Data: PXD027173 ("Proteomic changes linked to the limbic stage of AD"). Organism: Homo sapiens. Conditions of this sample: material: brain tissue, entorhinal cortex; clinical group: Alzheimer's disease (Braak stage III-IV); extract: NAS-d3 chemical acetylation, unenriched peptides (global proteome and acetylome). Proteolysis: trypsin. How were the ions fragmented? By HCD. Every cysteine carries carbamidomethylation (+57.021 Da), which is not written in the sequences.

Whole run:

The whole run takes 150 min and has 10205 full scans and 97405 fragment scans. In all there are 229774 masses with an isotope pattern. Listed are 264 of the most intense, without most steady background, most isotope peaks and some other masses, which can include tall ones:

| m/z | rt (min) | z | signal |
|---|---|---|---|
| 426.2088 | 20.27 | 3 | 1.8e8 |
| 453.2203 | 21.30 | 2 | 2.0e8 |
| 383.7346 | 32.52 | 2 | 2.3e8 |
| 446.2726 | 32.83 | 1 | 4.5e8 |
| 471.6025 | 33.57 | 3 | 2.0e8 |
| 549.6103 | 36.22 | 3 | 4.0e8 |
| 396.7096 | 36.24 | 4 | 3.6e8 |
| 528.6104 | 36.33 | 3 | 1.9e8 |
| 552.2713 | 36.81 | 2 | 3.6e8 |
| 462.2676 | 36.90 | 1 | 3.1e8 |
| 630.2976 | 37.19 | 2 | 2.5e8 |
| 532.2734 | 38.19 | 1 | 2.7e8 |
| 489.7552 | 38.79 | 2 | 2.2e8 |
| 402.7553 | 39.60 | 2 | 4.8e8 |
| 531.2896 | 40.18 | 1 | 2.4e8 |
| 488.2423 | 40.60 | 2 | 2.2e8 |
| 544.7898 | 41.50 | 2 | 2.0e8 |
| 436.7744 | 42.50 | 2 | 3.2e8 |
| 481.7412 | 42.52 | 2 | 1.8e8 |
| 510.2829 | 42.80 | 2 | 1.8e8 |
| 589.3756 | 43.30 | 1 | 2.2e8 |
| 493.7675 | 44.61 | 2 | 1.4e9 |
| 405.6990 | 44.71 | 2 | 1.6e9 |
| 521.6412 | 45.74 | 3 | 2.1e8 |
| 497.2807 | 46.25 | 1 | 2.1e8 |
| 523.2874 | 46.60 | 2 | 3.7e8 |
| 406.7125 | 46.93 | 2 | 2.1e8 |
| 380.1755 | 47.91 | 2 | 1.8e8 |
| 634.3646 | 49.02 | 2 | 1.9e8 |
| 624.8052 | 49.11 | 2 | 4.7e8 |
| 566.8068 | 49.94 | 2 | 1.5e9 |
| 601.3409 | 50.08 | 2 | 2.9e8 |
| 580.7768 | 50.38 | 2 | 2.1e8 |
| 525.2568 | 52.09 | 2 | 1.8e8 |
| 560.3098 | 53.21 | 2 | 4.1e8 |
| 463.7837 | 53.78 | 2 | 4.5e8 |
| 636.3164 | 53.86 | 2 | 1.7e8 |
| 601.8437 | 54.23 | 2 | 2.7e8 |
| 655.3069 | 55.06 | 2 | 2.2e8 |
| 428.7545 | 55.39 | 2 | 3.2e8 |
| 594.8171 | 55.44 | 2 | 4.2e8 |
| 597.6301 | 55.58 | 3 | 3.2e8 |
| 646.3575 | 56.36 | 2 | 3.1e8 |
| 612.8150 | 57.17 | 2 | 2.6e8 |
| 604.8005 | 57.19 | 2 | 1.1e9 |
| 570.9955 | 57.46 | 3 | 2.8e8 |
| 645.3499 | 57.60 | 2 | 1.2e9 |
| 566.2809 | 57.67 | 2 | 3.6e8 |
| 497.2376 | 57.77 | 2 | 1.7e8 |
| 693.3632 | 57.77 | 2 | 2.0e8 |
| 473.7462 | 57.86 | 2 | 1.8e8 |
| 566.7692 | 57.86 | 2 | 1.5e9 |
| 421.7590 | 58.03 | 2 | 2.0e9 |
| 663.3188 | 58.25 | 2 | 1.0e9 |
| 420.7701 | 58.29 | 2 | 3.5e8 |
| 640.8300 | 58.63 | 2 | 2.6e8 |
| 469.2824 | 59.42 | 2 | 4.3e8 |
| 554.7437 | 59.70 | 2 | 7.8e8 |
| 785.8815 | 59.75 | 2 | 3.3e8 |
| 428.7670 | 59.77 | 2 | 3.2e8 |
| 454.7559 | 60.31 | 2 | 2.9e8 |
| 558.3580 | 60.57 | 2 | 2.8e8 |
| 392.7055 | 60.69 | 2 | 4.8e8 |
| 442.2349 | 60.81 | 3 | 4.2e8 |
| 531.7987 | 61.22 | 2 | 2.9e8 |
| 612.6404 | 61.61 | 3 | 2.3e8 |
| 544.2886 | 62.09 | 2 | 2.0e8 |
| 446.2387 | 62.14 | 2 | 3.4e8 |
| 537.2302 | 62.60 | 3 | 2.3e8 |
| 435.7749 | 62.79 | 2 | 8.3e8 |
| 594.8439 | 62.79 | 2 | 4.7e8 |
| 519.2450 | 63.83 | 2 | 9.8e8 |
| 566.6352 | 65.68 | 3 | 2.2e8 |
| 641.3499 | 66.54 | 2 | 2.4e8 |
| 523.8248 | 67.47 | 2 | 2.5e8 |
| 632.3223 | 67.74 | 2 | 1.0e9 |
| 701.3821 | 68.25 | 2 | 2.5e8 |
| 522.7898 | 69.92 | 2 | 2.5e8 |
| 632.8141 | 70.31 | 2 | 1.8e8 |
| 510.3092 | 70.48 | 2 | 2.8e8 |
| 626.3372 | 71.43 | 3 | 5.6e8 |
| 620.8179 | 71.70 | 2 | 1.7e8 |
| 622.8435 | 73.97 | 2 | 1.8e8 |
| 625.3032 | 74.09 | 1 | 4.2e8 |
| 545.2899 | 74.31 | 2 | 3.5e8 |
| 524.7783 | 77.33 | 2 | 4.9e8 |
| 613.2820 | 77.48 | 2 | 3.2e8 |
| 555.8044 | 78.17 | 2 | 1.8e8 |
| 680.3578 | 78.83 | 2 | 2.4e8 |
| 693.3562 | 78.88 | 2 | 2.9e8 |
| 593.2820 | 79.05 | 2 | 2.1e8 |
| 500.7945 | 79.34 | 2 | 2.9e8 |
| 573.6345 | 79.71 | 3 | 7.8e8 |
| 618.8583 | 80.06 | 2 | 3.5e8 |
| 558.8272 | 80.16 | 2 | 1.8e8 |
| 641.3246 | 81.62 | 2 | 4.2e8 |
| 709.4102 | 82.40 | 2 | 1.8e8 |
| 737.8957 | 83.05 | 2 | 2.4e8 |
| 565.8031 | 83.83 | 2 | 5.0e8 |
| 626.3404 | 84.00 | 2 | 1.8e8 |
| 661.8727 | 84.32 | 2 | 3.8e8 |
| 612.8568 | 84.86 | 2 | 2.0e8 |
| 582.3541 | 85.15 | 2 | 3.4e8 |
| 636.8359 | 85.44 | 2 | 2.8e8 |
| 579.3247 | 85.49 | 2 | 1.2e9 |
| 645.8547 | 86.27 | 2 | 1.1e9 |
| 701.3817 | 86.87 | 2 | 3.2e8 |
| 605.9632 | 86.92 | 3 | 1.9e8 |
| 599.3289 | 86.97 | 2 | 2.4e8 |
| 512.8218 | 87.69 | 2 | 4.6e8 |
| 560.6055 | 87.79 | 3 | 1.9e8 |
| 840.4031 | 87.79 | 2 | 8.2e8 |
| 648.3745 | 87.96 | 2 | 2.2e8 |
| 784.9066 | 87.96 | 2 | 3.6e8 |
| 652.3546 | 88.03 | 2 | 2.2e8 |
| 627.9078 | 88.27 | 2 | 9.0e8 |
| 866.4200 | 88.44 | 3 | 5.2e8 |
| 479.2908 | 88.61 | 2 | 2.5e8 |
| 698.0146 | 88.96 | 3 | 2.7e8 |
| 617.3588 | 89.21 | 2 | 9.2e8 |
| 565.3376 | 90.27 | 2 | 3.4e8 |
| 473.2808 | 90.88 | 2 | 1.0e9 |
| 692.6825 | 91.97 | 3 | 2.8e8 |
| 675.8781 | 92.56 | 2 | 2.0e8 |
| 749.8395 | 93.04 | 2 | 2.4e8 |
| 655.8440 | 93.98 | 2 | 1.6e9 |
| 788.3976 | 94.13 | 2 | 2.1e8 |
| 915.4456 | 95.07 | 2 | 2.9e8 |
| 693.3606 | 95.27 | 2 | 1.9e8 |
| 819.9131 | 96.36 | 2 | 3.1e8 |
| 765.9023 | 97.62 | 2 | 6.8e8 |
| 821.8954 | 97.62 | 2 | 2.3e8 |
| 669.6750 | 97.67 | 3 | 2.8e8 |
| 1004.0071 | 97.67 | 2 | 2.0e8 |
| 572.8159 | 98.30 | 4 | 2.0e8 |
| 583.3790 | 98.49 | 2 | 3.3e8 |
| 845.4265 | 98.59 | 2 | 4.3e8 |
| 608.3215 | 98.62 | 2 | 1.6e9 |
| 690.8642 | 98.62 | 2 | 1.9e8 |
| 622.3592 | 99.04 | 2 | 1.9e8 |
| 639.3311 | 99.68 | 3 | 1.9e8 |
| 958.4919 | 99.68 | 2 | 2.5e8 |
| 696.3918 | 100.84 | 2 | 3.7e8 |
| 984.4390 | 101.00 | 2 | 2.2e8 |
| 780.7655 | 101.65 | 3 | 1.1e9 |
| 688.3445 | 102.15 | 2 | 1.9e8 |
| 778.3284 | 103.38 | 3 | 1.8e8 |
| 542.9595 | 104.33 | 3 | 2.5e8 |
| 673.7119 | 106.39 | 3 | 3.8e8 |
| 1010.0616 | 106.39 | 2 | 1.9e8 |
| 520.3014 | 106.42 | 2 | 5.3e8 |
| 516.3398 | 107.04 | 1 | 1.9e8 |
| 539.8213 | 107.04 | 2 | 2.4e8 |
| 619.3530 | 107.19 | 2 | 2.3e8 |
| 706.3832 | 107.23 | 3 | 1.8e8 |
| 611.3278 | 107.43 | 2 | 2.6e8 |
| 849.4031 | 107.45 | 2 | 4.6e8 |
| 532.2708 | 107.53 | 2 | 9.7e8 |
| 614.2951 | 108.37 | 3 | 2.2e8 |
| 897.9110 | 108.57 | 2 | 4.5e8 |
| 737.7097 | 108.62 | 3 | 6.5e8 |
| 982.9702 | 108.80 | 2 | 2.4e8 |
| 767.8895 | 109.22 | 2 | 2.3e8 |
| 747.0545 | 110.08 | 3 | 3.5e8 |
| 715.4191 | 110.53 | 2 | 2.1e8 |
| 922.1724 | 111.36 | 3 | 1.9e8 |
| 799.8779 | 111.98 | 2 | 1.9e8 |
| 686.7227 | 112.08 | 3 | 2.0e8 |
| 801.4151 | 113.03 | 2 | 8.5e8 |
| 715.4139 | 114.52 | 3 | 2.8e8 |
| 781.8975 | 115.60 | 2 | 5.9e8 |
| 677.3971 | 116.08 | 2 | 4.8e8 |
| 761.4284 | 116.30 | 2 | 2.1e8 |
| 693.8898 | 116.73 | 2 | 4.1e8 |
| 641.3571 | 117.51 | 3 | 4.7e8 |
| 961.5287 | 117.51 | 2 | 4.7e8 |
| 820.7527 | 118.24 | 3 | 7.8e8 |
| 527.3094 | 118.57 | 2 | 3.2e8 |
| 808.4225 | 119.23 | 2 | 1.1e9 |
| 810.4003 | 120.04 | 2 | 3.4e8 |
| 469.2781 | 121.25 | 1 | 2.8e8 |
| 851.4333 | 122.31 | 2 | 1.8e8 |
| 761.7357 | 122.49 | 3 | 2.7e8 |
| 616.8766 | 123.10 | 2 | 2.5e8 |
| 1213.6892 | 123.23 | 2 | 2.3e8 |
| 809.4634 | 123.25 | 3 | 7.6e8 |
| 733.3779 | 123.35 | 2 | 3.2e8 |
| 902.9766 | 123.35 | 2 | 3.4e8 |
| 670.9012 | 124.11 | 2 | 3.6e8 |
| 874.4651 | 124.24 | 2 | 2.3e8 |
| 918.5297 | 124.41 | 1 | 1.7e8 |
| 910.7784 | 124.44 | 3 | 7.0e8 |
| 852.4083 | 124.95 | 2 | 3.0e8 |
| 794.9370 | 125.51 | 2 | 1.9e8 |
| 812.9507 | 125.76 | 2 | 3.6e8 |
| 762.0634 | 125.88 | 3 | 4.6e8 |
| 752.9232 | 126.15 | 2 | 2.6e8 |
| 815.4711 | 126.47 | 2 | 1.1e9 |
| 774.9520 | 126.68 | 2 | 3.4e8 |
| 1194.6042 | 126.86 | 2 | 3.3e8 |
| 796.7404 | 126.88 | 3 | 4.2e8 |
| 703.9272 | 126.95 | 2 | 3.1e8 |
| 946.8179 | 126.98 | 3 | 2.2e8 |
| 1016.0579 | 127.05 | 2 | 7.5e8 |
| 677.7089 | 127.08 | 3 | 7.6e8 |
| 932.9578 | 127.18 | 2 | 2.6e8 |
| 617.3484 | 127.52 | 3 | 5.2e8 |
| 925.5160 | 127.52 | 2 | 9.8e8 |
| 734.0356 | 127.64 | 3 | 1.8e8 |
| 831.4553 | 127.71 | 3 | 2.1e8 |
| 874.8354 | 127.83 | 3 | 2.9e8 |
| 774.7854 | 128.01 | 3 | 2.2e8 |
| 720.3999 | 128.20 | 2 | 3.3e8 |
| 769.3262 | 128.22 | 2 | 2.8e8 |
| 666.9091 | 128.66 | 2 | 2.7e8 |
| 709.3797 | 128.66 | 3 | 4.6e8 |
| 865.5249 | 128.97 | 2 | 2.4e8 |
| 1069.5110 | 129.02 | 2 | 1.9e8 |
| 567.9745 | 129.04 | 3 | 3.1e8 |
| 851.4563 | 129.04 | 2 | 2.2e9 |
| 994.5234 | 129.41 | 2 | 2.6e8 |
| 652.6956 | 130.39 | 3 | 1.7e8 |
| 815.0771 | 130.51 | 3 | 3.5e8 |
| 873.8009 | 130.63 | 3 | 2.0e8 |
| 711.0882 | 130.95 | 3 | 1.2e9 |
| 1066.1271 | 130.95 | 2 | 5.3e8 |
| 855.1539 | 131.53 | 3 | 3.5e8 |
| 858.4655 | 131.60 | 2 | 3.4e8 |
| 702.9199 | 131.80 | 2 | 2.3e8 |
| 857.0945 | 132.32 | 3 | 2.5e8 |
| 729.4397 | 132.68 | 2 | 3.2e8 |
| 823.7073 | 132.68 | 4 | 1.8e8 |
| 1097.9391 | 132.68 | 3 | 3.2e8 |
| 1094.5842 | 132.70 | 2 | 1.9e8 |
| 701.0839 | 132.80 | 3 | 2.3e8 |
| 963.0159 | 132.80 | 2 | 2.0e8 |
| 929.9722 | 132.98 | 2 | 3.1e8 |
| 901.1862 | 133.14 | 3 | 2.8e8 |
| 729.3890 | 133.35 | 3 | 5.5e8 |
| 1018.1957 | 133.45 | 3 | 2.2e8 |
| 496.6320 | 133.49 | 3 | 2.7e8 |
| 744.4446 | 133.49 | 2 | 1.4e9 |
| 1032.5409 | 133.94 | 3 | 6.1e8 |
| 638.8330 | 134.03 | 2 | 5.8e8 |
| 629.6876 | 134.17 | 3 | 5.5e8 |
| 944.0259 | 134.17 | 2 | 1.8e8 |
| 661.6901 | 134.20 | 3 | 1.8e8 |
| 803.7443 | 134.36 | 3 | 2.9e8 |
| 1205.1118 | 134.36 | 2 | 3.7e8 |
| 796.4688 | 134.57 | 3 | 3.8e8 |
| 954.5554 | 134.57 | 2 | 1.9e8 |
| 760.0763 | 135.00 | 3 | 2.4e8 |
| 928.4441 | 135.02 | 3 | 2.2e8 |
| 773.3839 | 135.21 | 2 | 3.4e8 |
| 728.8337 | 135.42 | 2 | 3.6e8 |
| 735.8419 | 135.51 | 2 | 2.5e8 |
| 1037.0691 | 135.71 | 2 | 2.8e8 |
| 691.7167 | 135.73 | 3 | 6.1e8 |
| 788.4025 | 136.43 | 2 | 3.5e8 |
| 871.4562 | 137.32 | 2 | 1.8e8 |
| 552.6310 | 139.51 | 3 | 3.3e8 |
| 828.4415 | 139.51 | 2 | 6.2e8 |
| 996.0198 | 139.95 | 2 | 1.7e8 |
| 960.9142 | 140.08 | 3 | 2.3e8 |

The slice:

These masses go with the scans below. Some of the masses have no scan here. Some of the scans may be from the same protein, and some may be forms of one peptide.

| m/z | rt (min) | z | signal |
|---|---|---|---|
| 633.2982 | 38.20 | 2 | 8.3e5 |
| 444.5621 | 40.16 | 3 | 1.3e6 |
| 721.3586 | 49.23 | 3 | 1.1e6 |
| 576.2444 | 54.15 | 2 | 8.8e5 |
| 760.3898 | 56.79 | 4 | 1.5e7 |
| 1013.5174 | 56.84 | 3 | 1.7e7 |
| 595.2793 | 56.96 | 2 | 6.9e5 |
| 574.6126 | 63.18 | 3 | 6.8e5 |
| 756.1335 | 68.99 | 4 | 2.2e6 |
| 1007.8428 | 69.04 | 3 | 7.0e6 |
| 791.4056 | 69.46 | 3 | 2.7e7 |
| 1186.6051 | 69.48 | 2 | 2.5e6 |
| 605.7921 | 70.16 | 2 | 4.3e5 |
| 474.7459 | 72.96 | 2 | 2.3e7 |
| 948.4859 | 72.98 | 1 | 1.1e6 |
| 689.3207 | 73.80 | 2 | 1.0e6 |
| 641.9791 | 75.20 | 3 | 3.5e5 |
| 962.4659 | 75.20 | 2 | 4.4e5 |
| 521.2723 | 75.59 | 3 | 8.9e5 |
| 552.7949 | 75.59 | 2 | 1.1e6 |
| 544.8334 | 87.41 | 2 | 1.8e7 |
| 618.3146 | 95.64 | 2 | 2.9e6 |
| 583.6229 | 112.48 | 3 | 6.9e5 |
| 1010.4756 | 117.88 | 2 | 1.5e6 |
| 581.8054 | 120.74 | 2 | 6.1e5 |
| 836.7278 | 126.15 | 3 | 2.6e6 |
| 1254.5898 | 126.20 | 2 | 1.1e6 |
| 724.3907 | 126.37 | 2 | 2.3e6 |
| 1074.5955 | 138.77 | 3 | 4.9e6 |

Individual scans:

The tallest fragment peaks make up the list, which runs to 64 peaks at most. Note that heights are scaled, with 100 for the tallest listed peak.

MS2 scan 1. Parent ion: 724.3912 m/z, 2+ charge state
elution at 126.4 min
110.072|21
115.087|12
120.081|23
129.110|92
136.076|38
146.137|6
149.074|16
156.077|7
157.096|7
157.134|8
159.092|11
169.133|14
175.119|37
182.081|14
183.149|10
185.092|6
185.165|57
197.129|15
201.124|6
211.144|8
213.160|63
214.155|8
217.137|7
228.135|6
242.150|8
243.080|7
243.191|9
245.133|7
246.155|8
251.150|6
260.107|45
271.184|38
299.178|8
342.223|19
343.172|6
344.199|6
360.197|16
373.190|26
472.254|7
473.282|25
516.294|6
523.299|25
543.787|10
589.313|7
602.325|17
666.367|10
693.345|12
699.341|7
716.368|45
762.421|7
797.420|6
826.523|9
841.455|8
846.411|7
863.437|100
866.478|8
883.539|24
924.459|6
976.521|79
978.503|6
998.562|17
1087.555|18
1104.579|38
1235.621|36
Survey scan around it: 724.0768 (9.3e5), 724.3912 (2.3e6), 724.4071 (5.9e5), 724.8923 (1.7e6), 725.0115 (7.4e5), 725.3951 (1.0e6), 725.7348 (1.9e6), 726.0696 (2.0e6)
Match: VLMQLFNEINAR (confident, 99%)
Fragment ions: 120.081 = immonium F | 175.119 = y1 | 185.165 = a2 | 213.160 = b2 | 214.155 = int. QL-CO | 217.137 = int. LM-CO | 228.135 = int. IN | 242.150 = int. QL | 245.133 = int. LM | 246.155 = y2 | 260.107 = int. MQ | 343.172 = y3-NH3 | 344.199 = b3 | 360.197 = y3 | 373.190 = int. LMQ | 472.254 = b4 | 473.282 = y4 | 543.787 = y9-H2O²⁺ | 602.325 = y5 | 699.341 = y6-NH3 | 716.368 = y6 | 846.411 = y7-NH3 | 863.437 = y7 | 976.521 = y8 | 1087.555 = y9-NH3 | 1104.579 = y9 | 1235.621 = y10

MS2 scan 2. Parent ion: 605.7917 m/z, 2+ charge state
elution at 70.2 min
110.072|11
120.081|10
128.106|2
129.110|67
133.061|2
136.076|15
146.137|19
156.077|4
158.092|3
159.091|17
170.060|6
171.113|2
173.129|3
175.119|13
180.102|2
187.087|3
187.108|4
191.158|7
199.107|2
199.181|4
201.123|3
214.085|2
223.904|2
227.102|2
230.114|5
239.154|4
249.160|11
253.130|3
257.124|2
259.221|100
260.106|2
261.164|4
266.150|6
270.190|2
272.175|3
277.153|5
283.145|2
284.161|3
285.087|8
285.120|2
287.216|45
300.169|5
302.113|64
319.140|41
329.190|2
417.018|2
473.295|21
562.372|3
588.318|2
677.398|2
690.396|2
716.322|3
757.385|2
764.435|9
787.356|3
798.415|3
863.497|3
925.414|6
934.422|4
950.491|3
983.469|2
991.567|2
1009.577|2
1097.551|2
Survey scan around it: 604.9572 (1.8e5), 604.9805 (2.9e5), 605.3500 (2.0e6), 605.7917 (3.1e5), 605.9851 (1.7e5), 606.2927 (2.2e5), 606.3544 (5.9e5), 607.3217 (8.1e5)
Match: IYFAGTETATH (possible, 45%); else something else (possible, 55%)
Fragment ions: 110.072 = immonium H | 120.081 = immonium F | 136.076 = immonium Y | 156.077 = y1 | 249.160 = a2 | 257.124 = y2 | 277.153 = b2 | 716.322 = y7 | 787.356 = y8 | 934.422 = y9

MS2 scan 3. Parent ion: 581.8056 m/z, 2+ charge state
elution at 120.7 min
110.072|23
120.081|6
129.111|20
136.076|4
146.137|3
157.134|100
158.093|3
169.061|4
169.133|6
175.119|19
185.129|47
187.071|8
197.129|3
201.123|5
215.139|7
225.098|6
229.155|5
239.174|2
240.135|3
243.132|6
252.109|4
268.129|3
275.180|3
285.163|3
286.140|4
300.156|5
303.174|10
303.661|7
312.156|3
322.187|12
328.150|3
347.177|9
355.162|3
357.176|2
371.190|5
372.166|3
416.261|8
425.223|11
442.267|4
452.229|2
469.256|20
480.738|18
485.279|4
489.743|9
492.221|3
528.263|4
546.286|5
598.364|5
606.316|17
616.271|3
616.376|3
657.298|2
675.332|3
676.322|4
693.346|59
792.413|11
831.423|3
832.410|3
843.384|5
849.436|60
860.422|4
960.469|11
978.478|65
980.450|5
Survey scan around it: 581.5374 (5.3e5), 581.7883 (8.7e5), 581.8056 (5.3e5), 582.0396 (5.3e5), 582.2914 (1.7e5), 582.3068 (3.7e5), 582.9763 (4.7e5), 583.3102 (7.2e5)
Match: ALEGVSHFFR (confident, 99%)
Fragment ions: 110.072 = immonium H | 120.081 = immonium F | 157.134 = a2 | 158.093 = y1-NH3 | 169.061 = int. EG-H2O | 175.119 = y1 | 185.129 = b2 | 187.071 = int. EG | 215.139 = int. LE-CO | 225.098 = int. SH | 243.132 = int. LE | 268.129 = int. EGV-H2O | 286.140 = int. EGV | 300.156 = int. LEG | 322.187 = y2 | 347.177 = y5²⁺ | 371.190 = b4 | 372.166 = int. SHF | 425.223 = y7²⁺ | 452.229 = y3-NH3 | 469.256 = y3 | 480.738 = y8-H2O²⁺ | 489.743 = y8²⁺ | 546.286 = y9²⁺ | 606.316 = y4 | 675.332 = y5-H2O | 676.322 = y5-NH3 | 693.346 = y5 | 792.413 = y6 | 831.423 = y7-H2O | 832.410 = y7-NH3 | 849.436 = y7 | 960.469 = y8-H2O | 978.478 = y8

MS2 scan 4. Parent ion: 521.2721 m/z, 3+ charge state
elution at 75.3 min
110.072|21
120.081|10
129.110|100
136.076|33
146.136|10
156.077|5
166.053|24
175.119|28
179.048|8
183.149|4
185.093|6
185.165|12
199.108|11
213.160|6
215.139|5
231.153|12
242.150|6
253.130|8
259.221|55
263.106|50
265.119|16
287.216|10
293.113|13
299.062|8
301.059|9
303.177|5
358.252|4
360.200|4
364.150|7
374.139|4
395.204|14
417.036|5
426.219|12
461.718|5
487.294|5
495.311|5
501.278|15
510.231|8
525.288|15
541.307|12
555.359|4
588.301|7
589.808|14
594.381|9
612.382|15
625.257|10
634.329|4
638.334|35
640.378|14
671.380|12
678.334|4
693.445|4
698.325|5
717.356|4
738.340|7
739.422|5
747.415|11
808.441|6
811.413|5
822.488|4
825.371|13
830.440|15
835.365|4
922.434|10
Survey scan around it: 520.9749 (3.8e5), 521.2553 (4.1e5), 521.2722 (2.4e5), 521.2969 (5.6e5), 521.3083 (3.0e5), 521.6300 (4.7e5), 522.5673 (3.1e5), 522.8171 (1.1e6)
Match: SRPVTVPSIDDYGR (confident, 99%)
Fragment ions: 136.076 = immonium Y | 175.119 = y1 | 395.204 = y3 | 461.718 = y8²⁺ | 510.231 = y4 | 541.307 = b5 | 612.382 = a6 | 625.257 = y5 | 640.378 = b6 | 738.340 = y6 | 825.371 = y7 | 922.434 = y8

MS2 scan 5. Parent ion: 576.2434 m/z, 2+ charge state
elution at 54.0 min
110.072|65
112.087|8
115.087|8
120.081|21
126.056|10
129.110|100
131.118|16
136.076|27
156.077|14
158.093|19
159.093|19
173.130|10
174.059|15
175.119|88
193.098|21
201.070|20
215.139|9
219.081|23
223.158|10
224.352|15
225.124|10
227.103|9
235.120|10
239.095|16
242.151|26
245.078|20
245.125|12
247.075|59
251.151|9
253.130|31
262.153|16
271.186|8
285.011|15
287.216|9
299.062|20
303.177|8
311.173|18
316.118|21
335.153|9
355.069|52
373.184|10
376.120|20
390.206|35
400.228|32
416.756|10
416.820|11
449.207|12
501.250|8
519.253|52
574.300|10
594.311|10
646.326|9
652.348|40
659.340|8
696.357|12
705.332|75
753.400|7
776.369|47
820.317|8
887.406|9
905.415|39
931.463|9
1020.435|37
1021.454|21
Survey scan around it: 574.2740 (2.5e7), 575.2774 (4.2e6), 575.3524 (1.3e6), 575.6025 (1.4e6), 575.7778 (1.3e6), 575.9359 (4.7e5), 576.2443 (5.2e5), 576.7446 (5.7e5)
Match: MDEAWEQSR (confident, 99%)
Fragment ions: 112.087 = immonium R-NH3 | 158.093 = y1-NH3 | 159.093 = immonium W | 175.119 = y1 | 219.081 = a2 | 245.125 = y2-NH3 | 247.075 = b2 | 262.153 = y2 | 373.184 = y3-NH3 | 376.120 = b3 | 390.206 = y3 | 519.253 = y4 | 705.332 = y5 | 776.369 = y6 | 887.406 = y7-H2O | 905.415 = y7 | 1020.435 = y8

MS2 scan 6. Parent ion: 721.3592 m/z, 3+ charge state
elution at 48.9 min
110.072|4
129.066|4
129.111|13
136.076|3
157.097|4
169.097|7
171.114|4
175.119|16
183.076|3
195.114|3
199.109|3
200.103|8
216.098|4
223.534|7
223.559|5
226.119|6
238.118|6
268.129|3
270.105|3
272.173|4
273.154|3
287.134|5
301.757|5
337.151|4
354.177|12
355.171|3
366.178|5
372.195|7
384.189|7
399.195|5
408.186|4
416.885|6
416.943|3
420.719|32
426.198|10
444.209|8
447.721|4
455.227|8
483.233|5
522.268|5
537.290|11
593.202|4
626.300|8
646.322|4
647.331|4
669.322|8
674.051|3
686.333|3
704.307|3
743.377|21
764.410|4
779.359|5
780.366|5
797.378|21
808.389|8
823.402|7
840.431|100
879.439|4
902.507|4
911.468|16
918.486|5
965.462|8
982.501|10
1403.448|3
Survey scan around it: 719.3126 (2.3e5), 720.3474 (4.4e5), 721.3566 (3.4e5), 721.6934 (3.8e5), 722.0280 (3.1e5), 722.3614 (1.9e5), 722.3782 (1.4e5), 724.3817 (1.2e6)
Match: SPTSAPQQPASQAAPPTQGQGR (probable, 90%)
Fragment ions: 157.097 = a2 | 169.097 = int. AP | 171.114 = int. PT-CO | 175.119 = y1 | 195.114 = int. PP | 199.109 = int. PT | 200.103 = int. QA | 216.098 = int. SQ | 226.119 = int. PQ | 268.129 = b3-H2O | 287.134 = int. ASQ | 354.177 = int. PQQ | 372.195 = y7²⁺ | 384.189 = int. SAPQ | 420.719 = y8²⁺ | 426.198 = b5-H2O | 444.209 = b5 | 447.721 = y9-NH3²⁺ | 455.227 = int. PASQA | 522.268 = int. PQQPA | 626.300 = y13-NH3²⁺ | 646.322 = y6 | 669.322 = b7 | 743.377 = y7 | 779.359 = b8-H2O | 780.366 = b8-H2O+i | 797.378 = b8 | 823.402 = y8-NH3 | 840.431 = y8 | 911.468 = y9 | 965.462 = b10 | 982.501 = y10

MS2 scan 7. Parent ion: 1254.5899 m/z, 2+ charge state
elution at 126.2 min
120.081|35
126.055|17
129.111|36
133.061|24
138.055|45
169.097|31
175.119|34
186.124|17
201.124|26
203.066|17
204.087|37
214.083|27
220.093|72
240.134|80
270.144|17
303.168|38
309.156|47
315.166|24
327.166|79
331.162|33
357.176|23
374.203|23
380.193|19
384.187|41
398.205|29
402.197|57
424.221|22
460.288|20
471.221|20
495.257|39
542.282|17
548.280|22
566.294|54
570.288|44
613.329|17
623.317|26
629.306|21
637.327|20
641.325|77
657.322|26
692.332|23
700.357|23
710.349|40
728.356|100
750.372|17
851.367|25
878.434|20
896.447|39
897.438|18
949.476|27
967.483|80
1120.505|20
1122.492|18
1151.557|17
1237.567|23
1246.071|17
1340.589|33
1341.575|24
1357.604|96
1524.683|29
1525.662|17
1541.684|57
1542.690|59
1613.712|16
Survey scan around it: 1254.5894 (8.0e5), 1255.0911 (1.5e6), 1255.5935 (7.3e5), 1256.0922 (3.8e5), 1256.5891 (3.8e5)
Match: SSGVAPAASPAAPSPGSSGGGGFFSSLSN (probable, 90%)
Fragment ions: 120.081 = immonium F | 133.061 = y1 | 169.097 = int. AP | 201.124 = int. SL | 203.066 = y2-NH3 | 214.083 = b3-H2O | 220.093 = y2 | 240.134 = int. APA | 303.168 = a4 | 315.166 = y3-H2O | 327.166 = int. PAAS | 331.162 = b4 | 374.203 = a5 | 384.187 = b5-H2O | 402.197 = b5 | 424.221 = int. PAASP | 495.257 = int. PAASPA | 570.288 = b7 | 613.329 = a8 | 623.317 = b8-H2O | 641.325 = b8 | 700.357 = a9 | 710.349 = b9-H2O | 728.356 = b9 | 878.434 = b11-H2O | 896.447 = b11 | 949.476 = b12-H2O | 967.483 = b12 | 1246.071 = precursor-NH3²⁺ | 1357.604 = y15 | 1541.684 = y17 | 1542.690 = y17+i

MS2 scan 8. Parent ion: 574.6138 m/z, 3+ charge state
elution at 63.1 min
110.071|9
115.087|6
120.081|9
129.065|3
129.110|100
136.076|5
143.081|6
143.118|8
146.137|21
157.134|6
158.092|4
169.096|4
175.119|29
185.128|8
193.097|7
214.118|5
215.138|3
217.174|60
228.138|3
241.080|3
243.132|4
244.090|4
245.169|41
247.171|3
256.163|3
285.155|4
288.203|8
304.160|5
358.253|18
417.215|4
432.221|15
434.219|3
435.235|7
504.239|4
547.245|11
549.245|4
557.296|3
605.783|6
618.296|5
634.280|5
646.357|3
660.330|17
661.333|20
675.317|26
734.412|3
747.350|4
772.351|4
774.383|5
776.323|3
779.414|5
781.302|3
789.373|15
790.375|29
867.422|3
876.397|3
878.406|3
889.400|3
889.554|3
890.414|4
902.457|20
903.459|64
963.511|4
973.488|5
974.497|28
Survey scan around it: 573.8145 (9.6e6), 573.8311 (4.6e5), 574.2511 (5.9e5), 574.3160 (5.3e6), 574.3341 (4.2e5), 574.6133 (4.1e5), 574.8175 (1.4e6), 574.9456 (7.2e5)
Match: AAAAATFSEQVGGGSGGAGR (probable, 90%)
Fragment ions: 115.087 = a2 | 120.081 = immonium F | 143.081 = b2 | 158.092 = y1-NH3 | 175.119 = y1 | 214.118 = b3 | 285.155 = b4 | 417.215 = y5 | 618.296 = y8 | 675.317 = y9 | 774.383 = y10 | 790.375 = y18²⁺

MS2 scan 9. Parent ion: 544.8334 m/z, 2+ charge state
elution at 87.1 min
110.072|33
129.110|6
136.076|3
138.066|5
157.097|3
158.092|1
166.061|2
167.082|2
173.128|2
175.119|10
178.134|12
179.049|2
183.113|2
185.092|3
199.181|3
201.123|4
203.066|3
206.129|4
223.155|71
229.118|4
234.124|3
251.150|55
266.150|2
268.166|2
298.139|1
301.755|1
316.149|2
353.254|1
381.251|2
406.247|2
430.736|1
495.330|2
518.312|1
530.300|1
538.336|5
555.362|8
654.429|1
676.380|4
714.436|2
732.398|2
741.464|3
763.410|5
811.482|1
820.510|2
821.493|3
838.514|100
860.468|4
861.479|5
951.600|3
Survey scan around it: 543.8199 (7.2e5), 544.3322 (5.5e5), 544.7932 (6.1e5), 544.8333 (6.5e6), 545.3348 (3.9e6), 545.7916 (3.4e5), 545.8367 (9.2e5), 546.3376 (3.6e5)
Match: HLPSVPGLLR (confident, 99%)
Fragment ions: 110.072 = immonium H | 157.097 = int. PS-CO | 158.092 = y1-NH3 | 167.082 = int. PS-H2O | 175.119 = y1 | 185.092 = int. PS | 223.155 = a2 | 251.150 = b2 | 268.166 = int. PGL | 381.251 = int. PGLL | 538.336 = y5-NH3 | 555.362 = y5 | 654.429 = y6 | 741.464 = y7 | 820.510 = y8-H2O | 821.493 = y8-NH3 | 838.514 = y8 | 951.600 = y9

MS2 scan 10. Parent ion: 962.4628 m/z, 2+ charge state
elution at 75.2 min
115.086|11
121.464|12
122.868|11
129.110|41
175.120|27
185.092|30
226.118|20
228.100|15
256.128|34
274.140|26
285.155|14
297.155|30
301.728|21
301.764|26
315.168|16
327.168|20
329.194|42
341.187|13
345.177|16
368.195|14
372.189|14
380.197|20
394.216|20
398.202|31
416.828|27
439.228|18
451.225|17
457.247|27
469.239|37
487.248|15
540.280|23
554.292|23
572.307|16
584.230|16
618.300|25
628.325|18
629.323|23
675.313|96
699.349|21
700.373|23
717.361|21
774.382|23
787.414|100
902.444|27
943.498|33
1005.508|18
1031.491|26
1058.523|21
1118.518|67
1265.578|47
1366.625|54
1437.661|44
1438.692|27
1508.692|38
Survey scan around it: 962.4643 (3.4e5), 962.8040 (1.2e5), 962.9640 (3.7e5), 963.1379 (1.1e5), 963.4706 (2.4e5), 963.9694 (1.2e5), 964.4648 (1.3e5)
Against scan 8, the neutral mass is about 202.09 Da heavier. The peaks in common include scan 8's y1, y8, y9 and y10. Moved by the same mass: that scan's b2 to 345.177 (b4 here), b4 to 487.248 (b6 here).
Match: TTAAAAATFSEQVGGGSGGAGR (confident, 99%)
Fragment ions: 175.120 = y1 | 185.092 = b2-H2O | 256.128 = b3-H2O | 274.140 = b3 | 285.155 = int. QVG | 315.168 = int. TAAA | 327.168 = b4-H2O | 345.177 = b4 | 398.202 = b5-H2O | 469.239 = b6-H2O | 487.248 = b6 | 540.280 = b7-H2O | 618.300 = y8 | 675.313 = y9 | 774.382 = y10 | 902.444 = y11 | 1031.491 = y12 | 1118.518 = y13 | 1265.578 = y14 | 1366.625 = y15 | 1437.661 = y16 | 1508.692 = y17

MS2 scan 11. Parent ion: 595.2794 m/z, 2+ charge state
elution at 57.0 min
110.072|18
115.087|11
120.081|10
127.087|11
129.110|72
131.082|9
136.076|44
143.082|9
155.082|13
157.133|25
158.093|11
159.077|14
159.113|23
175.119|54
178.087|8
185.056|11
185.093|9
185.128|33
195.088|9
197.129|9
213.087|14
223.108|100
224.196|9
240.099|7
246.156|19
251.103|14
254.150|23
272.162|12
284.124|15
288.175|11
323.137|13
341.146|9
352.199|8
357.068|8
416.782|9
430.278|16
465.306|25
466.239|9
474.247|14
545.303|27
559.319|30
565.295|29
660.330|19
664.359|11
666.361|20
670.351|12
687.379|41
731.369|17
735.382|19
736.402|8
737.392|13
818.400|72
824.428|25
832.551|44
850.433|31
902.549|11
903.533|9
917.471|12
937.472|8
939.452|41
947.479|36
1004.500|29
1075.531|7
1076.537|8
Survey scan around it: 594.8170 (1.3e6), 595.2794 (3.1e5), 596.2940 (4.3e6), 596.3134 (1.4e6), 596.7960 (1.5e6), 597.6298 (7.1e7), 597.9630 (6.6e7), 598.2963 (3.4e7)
Match: SYDSASIQYR (confident, 99%)
Fragment ions: 136.076 = immonium Y | 158.093 = y1-NH3 | 175.119 = y1 | 223.108 = a2 | 251.103 = b2 | 254.150 = int. ASI-H2O | 272.162 = int. ASI | 466.239 = y3 | 666.361 = y5 | 737.392 = y6 | 824.428 = y7 | 939.452 = y8

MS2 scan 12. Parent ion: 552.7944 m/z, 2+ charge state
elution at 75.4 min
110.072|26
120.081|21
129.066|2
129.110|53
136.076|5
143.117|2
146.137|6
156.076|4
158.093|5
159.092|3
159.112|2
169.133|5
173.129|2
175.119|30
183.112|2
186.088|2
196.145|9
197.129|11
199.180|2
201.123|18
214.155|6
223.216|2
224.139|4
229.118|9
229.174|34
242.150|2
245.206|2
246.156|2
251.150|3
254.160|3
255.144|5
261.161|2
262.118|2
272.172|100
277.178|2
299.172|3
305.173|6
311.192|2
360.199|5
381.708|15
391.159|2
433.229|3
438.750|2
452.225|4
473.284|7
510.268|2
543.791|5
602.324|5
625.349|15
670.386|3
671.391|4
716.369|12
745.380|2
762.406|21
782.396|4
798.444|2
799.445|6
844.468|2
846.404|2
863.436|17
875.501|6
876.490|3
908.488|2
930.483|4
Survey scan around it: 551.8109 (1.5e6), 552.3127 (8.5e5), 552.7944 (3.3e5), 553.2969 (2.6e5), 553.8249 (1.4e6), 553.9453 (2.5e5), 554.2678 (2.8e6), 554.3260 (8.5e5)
Compared with scan 1, this peptide measures about 343.19 Da lighter. Shared peaks include that scan's y1, y2, y3, y4, y5, y6 and y7.
Match: QLFNEINAR (confident, 99%)
Fragment ions: 120.081 = immonium F | 158.093 = y1-NH3 | 175.119 = y1 | 214.155 = a2 | 224.139 = b2-H2O | 242.150 = b2 | 246.156 = y2 | 299.172 = int. INA | 360.199 = y3 | 391.159 = int. FNE | 473.284 = y4 | 543.791 = precursor-H2O²⁺ | 602.324 = y5 | 716.369 = y6 | 745.380 = b6 | 846.404 = y7-NH3 | 863.436 = y7

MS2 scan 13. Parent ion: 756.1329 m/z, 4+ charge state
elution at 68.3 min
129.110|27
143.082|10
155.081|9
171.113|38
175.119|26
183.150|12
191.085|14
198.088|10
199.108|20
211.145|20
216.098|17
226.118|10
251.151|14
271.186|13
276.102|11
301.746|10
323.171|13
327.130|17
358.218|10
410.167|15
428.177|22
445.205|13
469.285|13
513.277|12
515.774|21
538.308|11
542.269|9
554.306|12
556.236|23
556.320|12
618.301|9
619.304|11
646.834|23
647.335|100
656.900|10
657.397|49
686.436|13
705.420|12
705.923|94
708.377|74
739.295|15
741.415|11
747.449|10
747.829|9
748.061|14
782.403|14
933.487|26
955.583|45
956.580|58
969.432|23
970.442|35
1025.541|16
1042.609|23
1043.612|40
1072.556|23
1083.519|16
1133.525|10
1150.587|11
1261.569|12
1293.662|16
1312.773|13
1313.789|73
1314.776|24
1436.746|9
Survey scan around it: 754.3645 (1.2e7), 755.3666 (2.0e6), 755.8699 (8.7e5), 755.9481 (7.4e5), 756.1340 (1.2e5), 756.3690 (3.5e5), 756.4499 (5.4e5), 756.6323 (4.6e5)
Match: (pyro)-QTSQQPAGPPAQQRPPPQGGPPQPGPGPQR (probable, 90%)
Fragment ions: 175.119 = y1 | 410.167 = b4-H2O | 428.177 = b4 | 515.774 = y10²⁺ | 554.306 = y5 | 556.236 = b5 | 708.377 = y7 | 782.403 = y16²⁺ | 933.487 = y9 | 1072.556 = y21²⁺

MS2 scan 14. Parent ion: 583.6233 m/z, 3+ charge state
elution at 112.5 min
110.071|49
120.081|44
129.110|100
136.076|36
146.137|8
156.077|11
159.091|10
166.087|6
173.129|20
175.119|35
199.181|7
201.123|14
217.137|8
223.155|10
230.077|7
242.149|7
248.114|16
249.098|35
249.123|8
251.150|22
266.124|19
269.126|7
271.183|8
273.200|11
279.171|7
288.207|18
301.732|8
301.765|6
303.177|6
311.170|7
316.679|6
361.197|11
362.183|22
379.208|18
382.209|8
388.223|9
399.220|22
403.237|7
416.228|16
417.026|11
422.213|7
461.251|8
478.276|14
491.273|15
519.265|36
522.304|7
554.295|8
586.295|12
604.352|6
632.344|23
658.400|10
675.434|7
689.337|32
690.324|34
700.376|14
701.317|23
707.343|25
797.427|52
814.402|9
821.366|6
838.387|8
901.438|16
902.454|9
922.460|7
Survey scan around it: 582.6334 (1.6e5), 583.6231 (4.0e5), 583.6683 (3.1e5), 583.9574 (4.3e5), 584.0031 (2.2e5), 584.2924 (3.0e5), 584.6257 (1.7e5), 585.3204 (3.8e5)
Match: QHIVNDMNPGNLHLF (confident, 99%)
Fragment ions: 110.071 = immonium H | 120.081 = immonium F | 166.087 = y1 | 223.155 = int. HI-CO | 230.077 = int. ND | 248.114 = b2-H2O | 249.098 = b2-NH3 | 251.150 = int. HI | 266.124 = b2 | 269.126 = int. NPG | 279.171 = y2 | 361.197 = b3-H2O | 362.183 = b3-NH3 | 379.208 = b3 | 382.209 = int. PGNL | 399.220 = y7²⁺ | 416.228 = y3 | 422.213 = int. GNLH | 461.251 = b4-NH3 | 478.276 = b4 | 519.265 = int. PGNLH | 689.337 = b6-H2O | 690.324 = b6-NH3 | 700.376 = y6 | 707.343 = b6 | 797.427 = y7 | 821.366 = b7-NH3 | 838.387 = b7

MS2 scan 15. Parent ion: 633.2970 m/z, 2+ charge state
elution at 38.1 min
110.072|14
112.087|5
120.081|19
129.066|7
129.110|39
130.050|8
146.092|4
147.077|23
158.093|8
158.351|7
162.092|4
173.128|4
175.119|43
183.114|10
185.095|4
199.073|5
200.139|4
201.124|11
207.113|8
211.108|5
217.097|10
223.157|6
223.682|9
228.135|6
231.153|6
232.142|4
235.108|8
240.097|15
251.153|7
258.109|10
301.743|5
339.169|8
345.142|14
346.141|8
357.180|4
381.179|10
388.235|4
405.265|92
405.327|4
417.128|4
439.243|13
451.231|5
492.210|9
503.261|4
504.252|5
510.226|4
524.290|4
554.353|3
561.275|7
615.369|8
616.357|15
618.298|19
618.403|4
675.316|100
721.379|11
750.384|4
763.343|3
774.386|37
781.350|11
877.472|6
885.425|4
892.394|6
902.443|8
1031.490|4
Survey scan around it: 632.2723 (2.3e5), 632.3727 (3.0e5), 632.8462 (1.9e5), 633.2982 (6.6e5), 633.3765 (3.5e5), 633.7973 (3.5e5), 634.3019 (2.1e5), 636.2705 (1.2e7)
Compared with scan 8, this peptide measures about 456.24 Da lighter. The peaks in common include that scan's y1, y8, y9 and y10.
Match: FSEQVGGGSGGAGR (confident, 99%)
Fragment ions: 112.087 = immonium R-NH3 | 120.081 = immonium F | 158.093 = y1-NH3 | 175.119 = y1 | 207.113 = a2 | 217.097 = b2-H2O | 232.142 = y2 | 235.108 = b2 | 339.169 = int. EQV-H2O | 345.142 = int. SEQ | 346.141 = b3-H2O | 357.180 = int. EQV | 492.210 = b4 | 504.252 = y6 | 561.275 = y7 | 618.298 = y8 | 675.316 = y9 | 774.386 = y10 | 885.425 = y11-NH3 | 902.443 = y11 | 1031.490 = y12

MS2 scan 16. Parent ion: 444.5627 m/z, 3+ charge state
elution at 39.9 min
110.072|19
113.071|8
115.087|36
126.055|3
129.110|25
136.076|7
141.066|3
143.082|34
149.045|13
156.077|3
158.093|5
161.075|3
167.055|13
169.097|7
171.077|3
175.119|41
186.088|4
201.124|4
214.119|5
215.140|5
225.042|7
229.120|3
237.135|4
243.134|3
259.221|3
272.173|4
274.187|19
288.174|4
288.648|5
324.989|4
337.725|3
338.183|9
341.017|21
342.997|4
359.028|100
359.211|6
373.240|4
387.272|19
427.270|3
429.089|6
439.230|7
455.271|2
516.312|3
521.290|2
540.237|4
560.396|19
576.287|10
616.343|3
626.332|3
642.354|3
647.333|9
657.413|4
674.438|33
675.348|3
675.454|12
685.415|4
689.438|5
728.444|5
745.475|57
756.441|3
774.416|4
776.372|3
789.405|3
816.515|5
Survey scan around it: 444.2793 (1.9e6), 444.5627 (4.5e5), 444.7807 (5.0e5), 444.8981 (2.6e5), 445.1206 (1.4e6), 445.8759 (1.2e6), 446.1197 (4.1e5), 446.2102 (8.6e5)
Match: QSNVEVVHTYR (confident, 99%)
Fragment ions: 110.072 = immonium H | 136.076 = immonium Y | 158.093 = y1-NH3 | 175.119 = y1 | 288.648 = y4²⁺ | 338.183 = y2 | 439.230 = y3 | 540.237 = b5-H2O | 576.287 = y4 | 675.348 = y5 | 774.416 = y6

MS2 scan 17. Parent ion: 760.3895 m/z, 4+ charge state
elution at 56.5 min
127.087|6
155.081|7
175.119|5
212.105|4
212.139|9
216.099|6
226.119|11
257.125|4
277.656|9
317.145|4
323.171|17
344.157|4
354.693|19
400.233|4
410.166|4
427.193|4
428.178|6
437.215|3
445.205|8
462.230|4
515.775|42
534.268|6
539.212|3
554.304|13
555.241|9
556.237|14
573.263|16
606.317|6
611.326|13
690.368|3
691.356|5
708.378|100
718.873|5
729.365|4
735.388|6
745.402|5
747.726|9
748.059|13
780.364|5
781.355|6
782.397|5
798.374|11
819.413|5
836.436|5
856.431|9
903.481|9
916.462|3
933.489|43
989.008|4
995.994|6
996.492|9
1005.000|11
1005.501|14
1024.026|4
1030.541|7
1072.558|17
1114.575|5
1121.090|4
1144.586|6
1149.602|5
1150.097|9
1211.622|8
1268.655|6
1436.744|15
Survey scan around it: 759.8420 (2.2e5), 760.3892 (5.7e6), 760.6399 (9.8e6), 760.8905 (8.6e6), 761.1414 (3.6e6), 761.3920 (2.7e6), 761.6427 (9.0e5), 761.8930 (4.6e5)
Relative to scan 13, this peptide measures about 17.03 Da heavier. Shared peaks include scan 13's y1, y5, y7, y9, y10²⁺ and y21²⁺. Shifted by that mass: scan 13's b4 to 445.205, b5 to 573.263.
Match: QTSQQPAGPPAQQRPPPQGGPPQPGPGPQR (confident, 99%)
Fragment ions: 127.087 = int. GP-CO | 155.081 = int. GP | 175.119 = y1 | 212.105 = b2-H2O | 216.099 = int. SQ | 226.119 = int. QP | 257.125 = int. QQ | 277.656 = y5²⁺ | 317.145 = b3 | 323.171 = int. PPQ | 344.157 = int. SQQ | 354.693 = y7²⁺ | 400.233 = y3 | 427.193 = b4-H2O | 428.178 = b4-NH3 | 437.215 = int. PPQGG | 445.205 = b4 | 515.775 = y10²⁺ | 534.268 = int. PPPQGG | 554.304 = y5 | 556.237 = b5-NH3 | 573.263 = b5 | 611.326 = y6 | 691.356 = y7-NH3 | 708.378 = y7 | 729.365 = b14-H2O²⁺ | 747.726 = y22³⁺ | 748.059 = y22³⁺+i | 780.364 = b8-H2O | 798.374 = b8 | 819.413 = y8-NH3 | 836.436 = y8 | 916.462 = y9-NH3 | 933.489 = y9 | 995.994 = b20-H2O²⁺ | 996.492 = b20-NH3²⁺ | 1005.000 = b20²⁺ | 1005.501 = b20²⁺+i | 1024.026 = y20²⁺ | 1030.541 = y10 | 1072.558 = y21²⁺ | 1121.090 = y22²⁺ | 1144.586 = y12 | 1149.602 = y23²⁺ | 1150.097 = y23²⁺+i

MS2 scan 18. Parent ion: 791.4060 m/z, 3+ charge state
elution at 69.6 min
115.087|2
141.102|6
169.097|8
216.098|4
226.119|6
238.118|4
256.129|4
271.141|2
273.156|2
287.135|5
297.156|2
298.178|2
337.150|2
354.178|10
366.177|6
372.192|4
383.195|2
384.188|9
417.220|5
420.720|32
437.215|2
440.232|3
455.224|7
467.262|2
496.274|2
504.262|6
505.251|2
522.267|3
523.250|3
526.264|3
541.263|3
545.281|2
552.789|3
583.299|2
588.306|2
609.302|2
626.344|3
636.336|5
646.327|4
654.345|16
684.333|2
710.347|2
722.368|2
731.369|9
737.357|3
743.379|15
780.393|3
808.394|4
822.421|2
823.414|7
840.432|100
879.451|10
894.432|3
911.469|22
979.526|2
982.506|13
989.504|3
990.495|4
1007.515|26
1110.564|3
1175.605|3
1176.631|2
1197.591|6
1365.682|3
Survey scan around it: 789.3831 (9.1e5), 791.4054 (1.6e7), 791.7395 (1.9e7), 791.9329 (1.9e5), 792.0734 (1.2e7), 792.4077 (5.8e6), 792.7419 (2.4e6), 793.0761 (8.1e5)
Against scan 6, the neutral mass is about 210.14 Da heavier. Shared peaks include that scan's y6, y7, y7²⁺, y8, y8²⁺, y9 and y10. Shifted by that mass: scan 6's b5 to 654.345 (b7 here), b7 to 879.451 (b9 here), b8 to 1007.515 (b10 here), b10 to 1175.605 (b12 here).
Match: LPSPTSAPQQPASQAAPPTQGQGR (confident, 98%)
Fragment ions: 141.102 = int. AP-CO | 169.097 = int. AP | 216.098 = int. SQ | 226.119 = int. PQ | 238.118 = int. SAP-H2O | 256.129 = int. SAP | 271.141 = int. QAA | 287.135 = int. ASQ | 297.156 = int. APQ | 298.178 = b3 | 354.178 = int. PQQ | 372.192 = y7²⁺ | 383.195 = int. PSPT | 384.188 = int. SAPQ | 417.220 = y4 | 420.720 = y8²⁺ | 455.224 = int. PASQA | 496.274 = b5 | 522.267 = int. PQQPA | 526.264 = int. PASQAA | 541.263 = int. PSPTSA | 545.281 = y5 | 609.302 = int. PQQPAS | 636.336 = b7-H2O | 646.327 = y6 | 654.345 = b7 | 743.379 = y7 | 822.421 = y8-H2O | 840.432 = y8 | 879.451 = b9 | 911.469 = y9 | 979.526 = a10 | 982.506 = y10 | 990.495 = b10-NH3 | 1007.515 = b10 | 1110.564 = y11 | 1175.605 = b12 | 1197.591 = y12 | 1365.682 = y14

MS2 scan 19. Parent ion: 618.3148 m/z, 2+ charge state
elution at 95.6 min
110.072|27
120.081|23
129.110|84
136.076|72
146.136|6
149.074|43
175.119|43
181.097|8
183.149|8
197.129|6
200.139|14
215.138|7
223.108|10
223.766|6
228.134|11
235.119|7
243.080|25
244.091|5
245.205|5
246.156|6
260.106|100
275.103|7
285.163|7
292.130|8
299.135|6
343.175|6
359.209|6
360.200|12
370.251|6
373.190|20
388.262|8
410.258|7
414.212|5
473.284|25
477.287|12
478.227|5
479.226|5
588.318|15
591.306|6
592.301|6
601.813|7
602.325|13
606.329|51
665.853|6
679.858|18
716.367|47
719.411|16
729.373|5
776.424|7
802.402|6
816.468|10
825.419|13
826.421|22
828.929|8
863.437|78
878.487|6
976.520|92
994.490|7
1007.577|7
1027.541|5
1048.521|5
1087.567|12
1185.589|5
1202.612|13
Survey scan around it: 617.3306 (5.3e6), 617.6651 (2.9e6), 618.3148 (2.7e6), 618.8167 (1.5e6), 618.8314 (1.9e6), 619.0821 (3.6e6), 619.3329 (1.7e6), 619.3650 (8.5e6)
Compared with scan 12, this peptide measures about 131.04 Da heavier. Recurring here: scan 12's y1, y2, y3, y4, y5, y6 and y7. Shifted by that mass: scan 12's b2 to 373.190 (b3 here).
Match: MQLFNEINAR (confident, 99%)
Fragment ions: 120.081 = immonium F | 175.119 = y1 | 200.139 = int. IN-CO | 228.134 = int. IN | 243.080 = b2-NH3 | 244.091 = int. NE | 246.156 = y2 | 260.106 = b2 | 343.175 = y3-NH3 | 360.200 = y3 | 373.190 = b3 | 473.284 = y4 | 602.325 = y5 | 716.367 = y6 | 863.437 = y7 | 976.520 = y8

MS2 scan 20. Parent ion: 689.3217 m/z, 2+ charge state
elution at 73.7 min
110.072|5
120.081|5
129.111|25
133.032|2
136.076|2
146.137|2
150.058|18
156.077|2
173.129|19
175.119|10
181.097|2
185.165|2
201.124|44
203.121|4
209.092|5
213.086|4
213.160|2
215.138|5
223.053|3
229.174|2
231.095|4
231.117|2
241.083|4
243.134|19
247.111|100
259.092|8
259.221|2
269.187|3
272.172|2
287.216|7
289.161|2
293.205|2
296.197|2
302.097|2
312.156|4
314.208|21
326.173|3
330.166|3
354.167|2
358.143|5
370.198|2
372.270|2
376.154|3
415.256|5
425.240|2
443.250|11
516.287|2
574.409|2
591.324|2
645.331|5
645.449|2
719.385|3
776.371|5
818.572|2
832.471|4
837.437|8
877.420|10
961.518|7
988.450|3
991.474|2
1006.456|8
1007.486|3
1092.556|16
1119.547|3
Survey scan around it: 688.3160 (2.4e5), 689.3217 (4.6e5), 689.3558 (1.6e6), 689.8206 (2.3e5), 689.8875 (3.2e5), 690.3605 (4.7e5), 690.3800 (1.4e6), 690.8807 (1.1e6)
Match: EEIETMENLNR (probable, 90%)
Fragment ions: 175.119 = y1 | 231.095 = a2 | 241.083 = b2-H2O | 259.092 = b2 | 289.161 = y2 | 354.167 = b3-H2O | 516.287 = y4 | 645.331 = y5 | 776.371 = y6 | 877.420 = y7 | 988.450 = y8-H2O | 1006.456 = y8 | 1119.547 = y9

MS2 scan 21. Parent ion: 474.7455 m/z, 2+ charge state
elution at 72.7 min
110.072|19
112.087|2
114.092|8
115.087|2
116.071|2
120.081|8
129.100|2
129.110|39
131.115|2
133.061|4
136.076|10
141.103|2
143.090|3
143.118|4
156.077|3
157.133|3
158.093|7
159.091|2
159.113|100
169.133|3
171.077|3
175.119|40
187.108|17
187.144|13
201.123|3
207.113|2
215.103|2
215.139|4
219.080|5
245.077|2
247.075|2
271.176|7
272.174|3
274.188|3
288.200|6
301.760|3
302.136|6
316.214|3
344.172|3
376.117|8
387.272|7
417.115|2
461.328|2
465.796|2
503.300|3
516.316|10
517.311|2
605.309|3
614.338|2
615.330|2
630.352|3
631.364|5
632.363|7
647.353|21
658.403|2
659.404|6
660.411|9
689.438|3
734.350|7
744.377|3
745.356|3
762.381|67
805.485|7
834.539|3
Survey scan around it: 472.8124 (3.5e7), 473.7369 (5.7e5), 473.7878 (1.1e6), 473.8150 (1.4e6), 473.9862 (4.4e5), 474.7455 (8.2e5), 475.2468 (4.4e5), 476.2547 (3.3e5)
Match: SVDMEVLR (confident, 99%)
Fragment ions: 112.087 = immonium R-NH3 | 158.093 = y1-NH3 | 159.113 = a2 | 175.119 = y1 | 187.108 = b2 | 215.103 = int. VD | 219.080 = int. DM-CO | 247.075 = int. DM | 271.176 = y2-NH3 | 288.200 = y2 | 302.136 = b3 | 376.117 = int. DME | 387.272 = y3 | 516.316 = y4 | 647.353 = y5 | 744.377 = y6-H2O | 745.356 = y6-NH3 | 762.381 = y6

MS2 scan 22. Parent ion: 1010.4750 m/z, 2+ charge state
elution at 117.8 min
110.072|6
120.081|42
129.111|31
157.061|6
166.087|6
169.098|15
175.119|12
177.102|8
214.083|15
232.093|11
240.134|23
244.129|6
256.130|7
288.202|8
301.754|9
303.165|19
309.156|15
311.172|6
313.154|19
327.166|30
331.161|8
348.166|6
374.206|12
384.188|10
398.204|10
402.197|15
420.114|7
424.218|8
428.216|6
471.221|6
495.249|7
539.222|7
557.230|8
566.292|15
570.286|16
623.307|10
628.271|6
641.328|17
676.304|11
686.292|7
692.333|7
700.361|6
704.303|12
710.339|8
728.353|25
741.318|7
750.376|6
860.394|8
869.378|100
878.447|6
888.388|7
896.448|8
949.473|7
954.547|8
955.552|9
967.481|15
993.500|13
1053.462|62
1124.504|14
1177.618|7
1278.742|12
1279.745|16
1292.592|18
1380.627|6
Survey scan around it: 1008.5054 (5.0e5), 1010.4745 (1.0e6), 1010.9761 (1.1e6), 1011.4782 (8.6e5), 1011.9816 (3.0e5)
Relative to scan 7, this peptide measures about 488.23 Da lighter. The peaks in common include that scan's b4, b5, b7, b8, b9, b11 and b12. Shifted by that mass: that scan's y15 to 869.378 (y10 here), y17 to 1053.462 (y12 here).
Match: SSGVAPAASPAAPSPGSSGGGGFF (confident, 99%)
Fragment ions: 120.081 = immonium F | 157.061 = b2-H2O | 166.087 = y1 | 169.098 = int. AP | 214.083 = b3-H2O | 232.093 = b3 | 240.134 = int. APA | 244.129 = int. SGV | 256.130 = int. ASP | 303.165 = a4 | 311.172 = int. APAA | 313.154 = y2 | 327.166 = int. PAAS | 331.161 = b4 | 384.188 = b5-H2O | 402.197 = b5 | 424.218 = int. PAASP | 570.286 = b7 | 623.307 = b8-H2O | 628.271 = y7 | 641.328 = b8 | 700.361 = a9 | 710.339 = b9-H2O | 728.353 = b9 | 869.378 = y10 | 878.447 = b11-H2O | 896.448 = b11 | 949.473 = b12-H2O | 967.481 = b12 | 1053.462 = y12 | 1124.504 = y13 | 1292.592 = y15

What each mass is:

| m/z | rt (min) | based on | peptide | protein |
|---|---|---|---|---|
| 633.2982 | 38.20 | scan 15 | FSEQVGGGSGGAGR | SYN1 |
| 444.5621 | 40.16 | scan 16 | QSNVEVVHTYR | NDRG1 |
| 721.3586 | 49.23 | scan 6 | SPTSAPQQPASQAAPPTQGQGR | SYN1 |
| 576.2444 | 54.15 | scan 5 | MDEAWEQSR | RIMBP2 |
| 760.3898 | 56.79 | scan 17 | QTSQQPAGPPAQQRPPPQGGPPQPGPGPQR | SYN1 |
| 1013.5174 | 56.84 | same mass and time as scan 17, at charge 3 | QTSQQPAGPPAQQRPPPQGGPPQPGPGPQR | SYN1 |
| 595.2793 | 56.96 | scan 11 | SYDSASIQYR | GABRB1 |
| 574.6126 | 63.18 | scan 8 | AAAAATFSEQVGGGSGGAGR | SYN1 |
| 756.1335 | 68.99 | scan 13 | (pyro)-QTSQQPAGPPAQQRPPPQGGPPQPGPGPQR | SYN1 |
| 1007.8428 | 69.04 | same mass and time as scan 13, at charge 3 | (pyro)-QTSQQPAGPPAQQRPPPQGGPPQPGPGPQR | SYN1 |
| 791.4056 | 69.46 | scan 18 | LPSPTSAPQQPASQAAPPTQGQGR | SYN1 |
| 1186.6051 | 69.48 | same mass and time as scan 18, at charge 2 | LPSPTSAPQQPASQAAPPTQGQGR | SYN1 |
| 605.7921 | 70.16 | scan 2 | IYFAGTETATH (only a guess) | MAOB, if the peptide is right |
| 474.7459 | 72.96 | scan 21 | SVDMEVLR | SYN1 |
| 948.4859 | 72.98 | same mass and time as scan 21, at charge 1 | SVDMEVLR | SYN1 |
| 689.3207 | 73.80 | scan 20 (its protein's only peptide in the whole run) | EEIETMENLNR | ADCY2 (rests on one peptide) |
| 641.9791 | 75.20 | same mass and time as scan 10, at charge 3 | TTAAAAATFSEQVGGGSGGAGR | SYN1 |
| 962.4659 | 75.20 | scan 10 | TTAAAAATFSEQVGGGSGGAGR | SYN1 |
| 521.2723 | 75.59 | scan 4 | SRPVTVPSIDDYGR | RIMBP2 |
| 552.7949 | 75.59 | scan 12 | QLFNEINAR | ATP2B1 (or a close relative) |
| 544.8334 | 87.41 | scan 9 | HLPSVPGLLR | MAOB |
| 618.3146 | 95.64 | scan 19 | MQLFNEINAR | ATP2B1 (or a close relative) |
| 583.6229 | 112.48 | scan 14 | QHIVNDMNPGNLHLF | NDRG1 |
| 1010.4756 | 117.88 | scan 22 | SSGVAPAASPAAPSPGSSGGGGFF | SYN1 |
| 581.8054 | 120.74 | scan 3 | ALEGVSHFFR | FTL |
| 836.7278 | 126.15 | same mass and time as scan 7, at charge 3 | SSGVAPAASPAAPSPGSSGGGGFFSSLSN | SYN1 |
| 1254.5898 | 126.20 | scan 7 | SSGVAPAASPAAPSPGSSGGGGFFSSLSN | SYN1 |
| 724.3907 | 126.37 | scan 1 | VLMQLFNEINAR | ATP2B1 |
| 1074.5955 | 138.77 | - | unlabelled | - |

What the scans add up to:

- Scans 1, 12 and 19: 3 peptides of Plasma membrane calcium-transporting ATPase 1 (ATP2B1, P20020). These scans cover residues 980-991 of its 1220 residues. 2 of the peptides could also come from a close relative.
- Scans 4 and 5: 2 peptides of RIMS-binding protein 2 (RIMBP2, O15034). These scans cover residues 621-629 and 815-828 of its 1052 residues.
- Scans 6, 7, 8, 10, 13, 15, 17, 18, 21 and 22: 9 peptides of Synapsin-1 (SYN1, P17600). These scans cover residues 54-82, 87-108, 162-169, 447-476 and 508-531 of its 705 residues.
- Scans 14 and 16: 2 peptides of Protein NDRG1 (NDRG1, Q92597). These scans cover residues 202-227 of its 394 residues.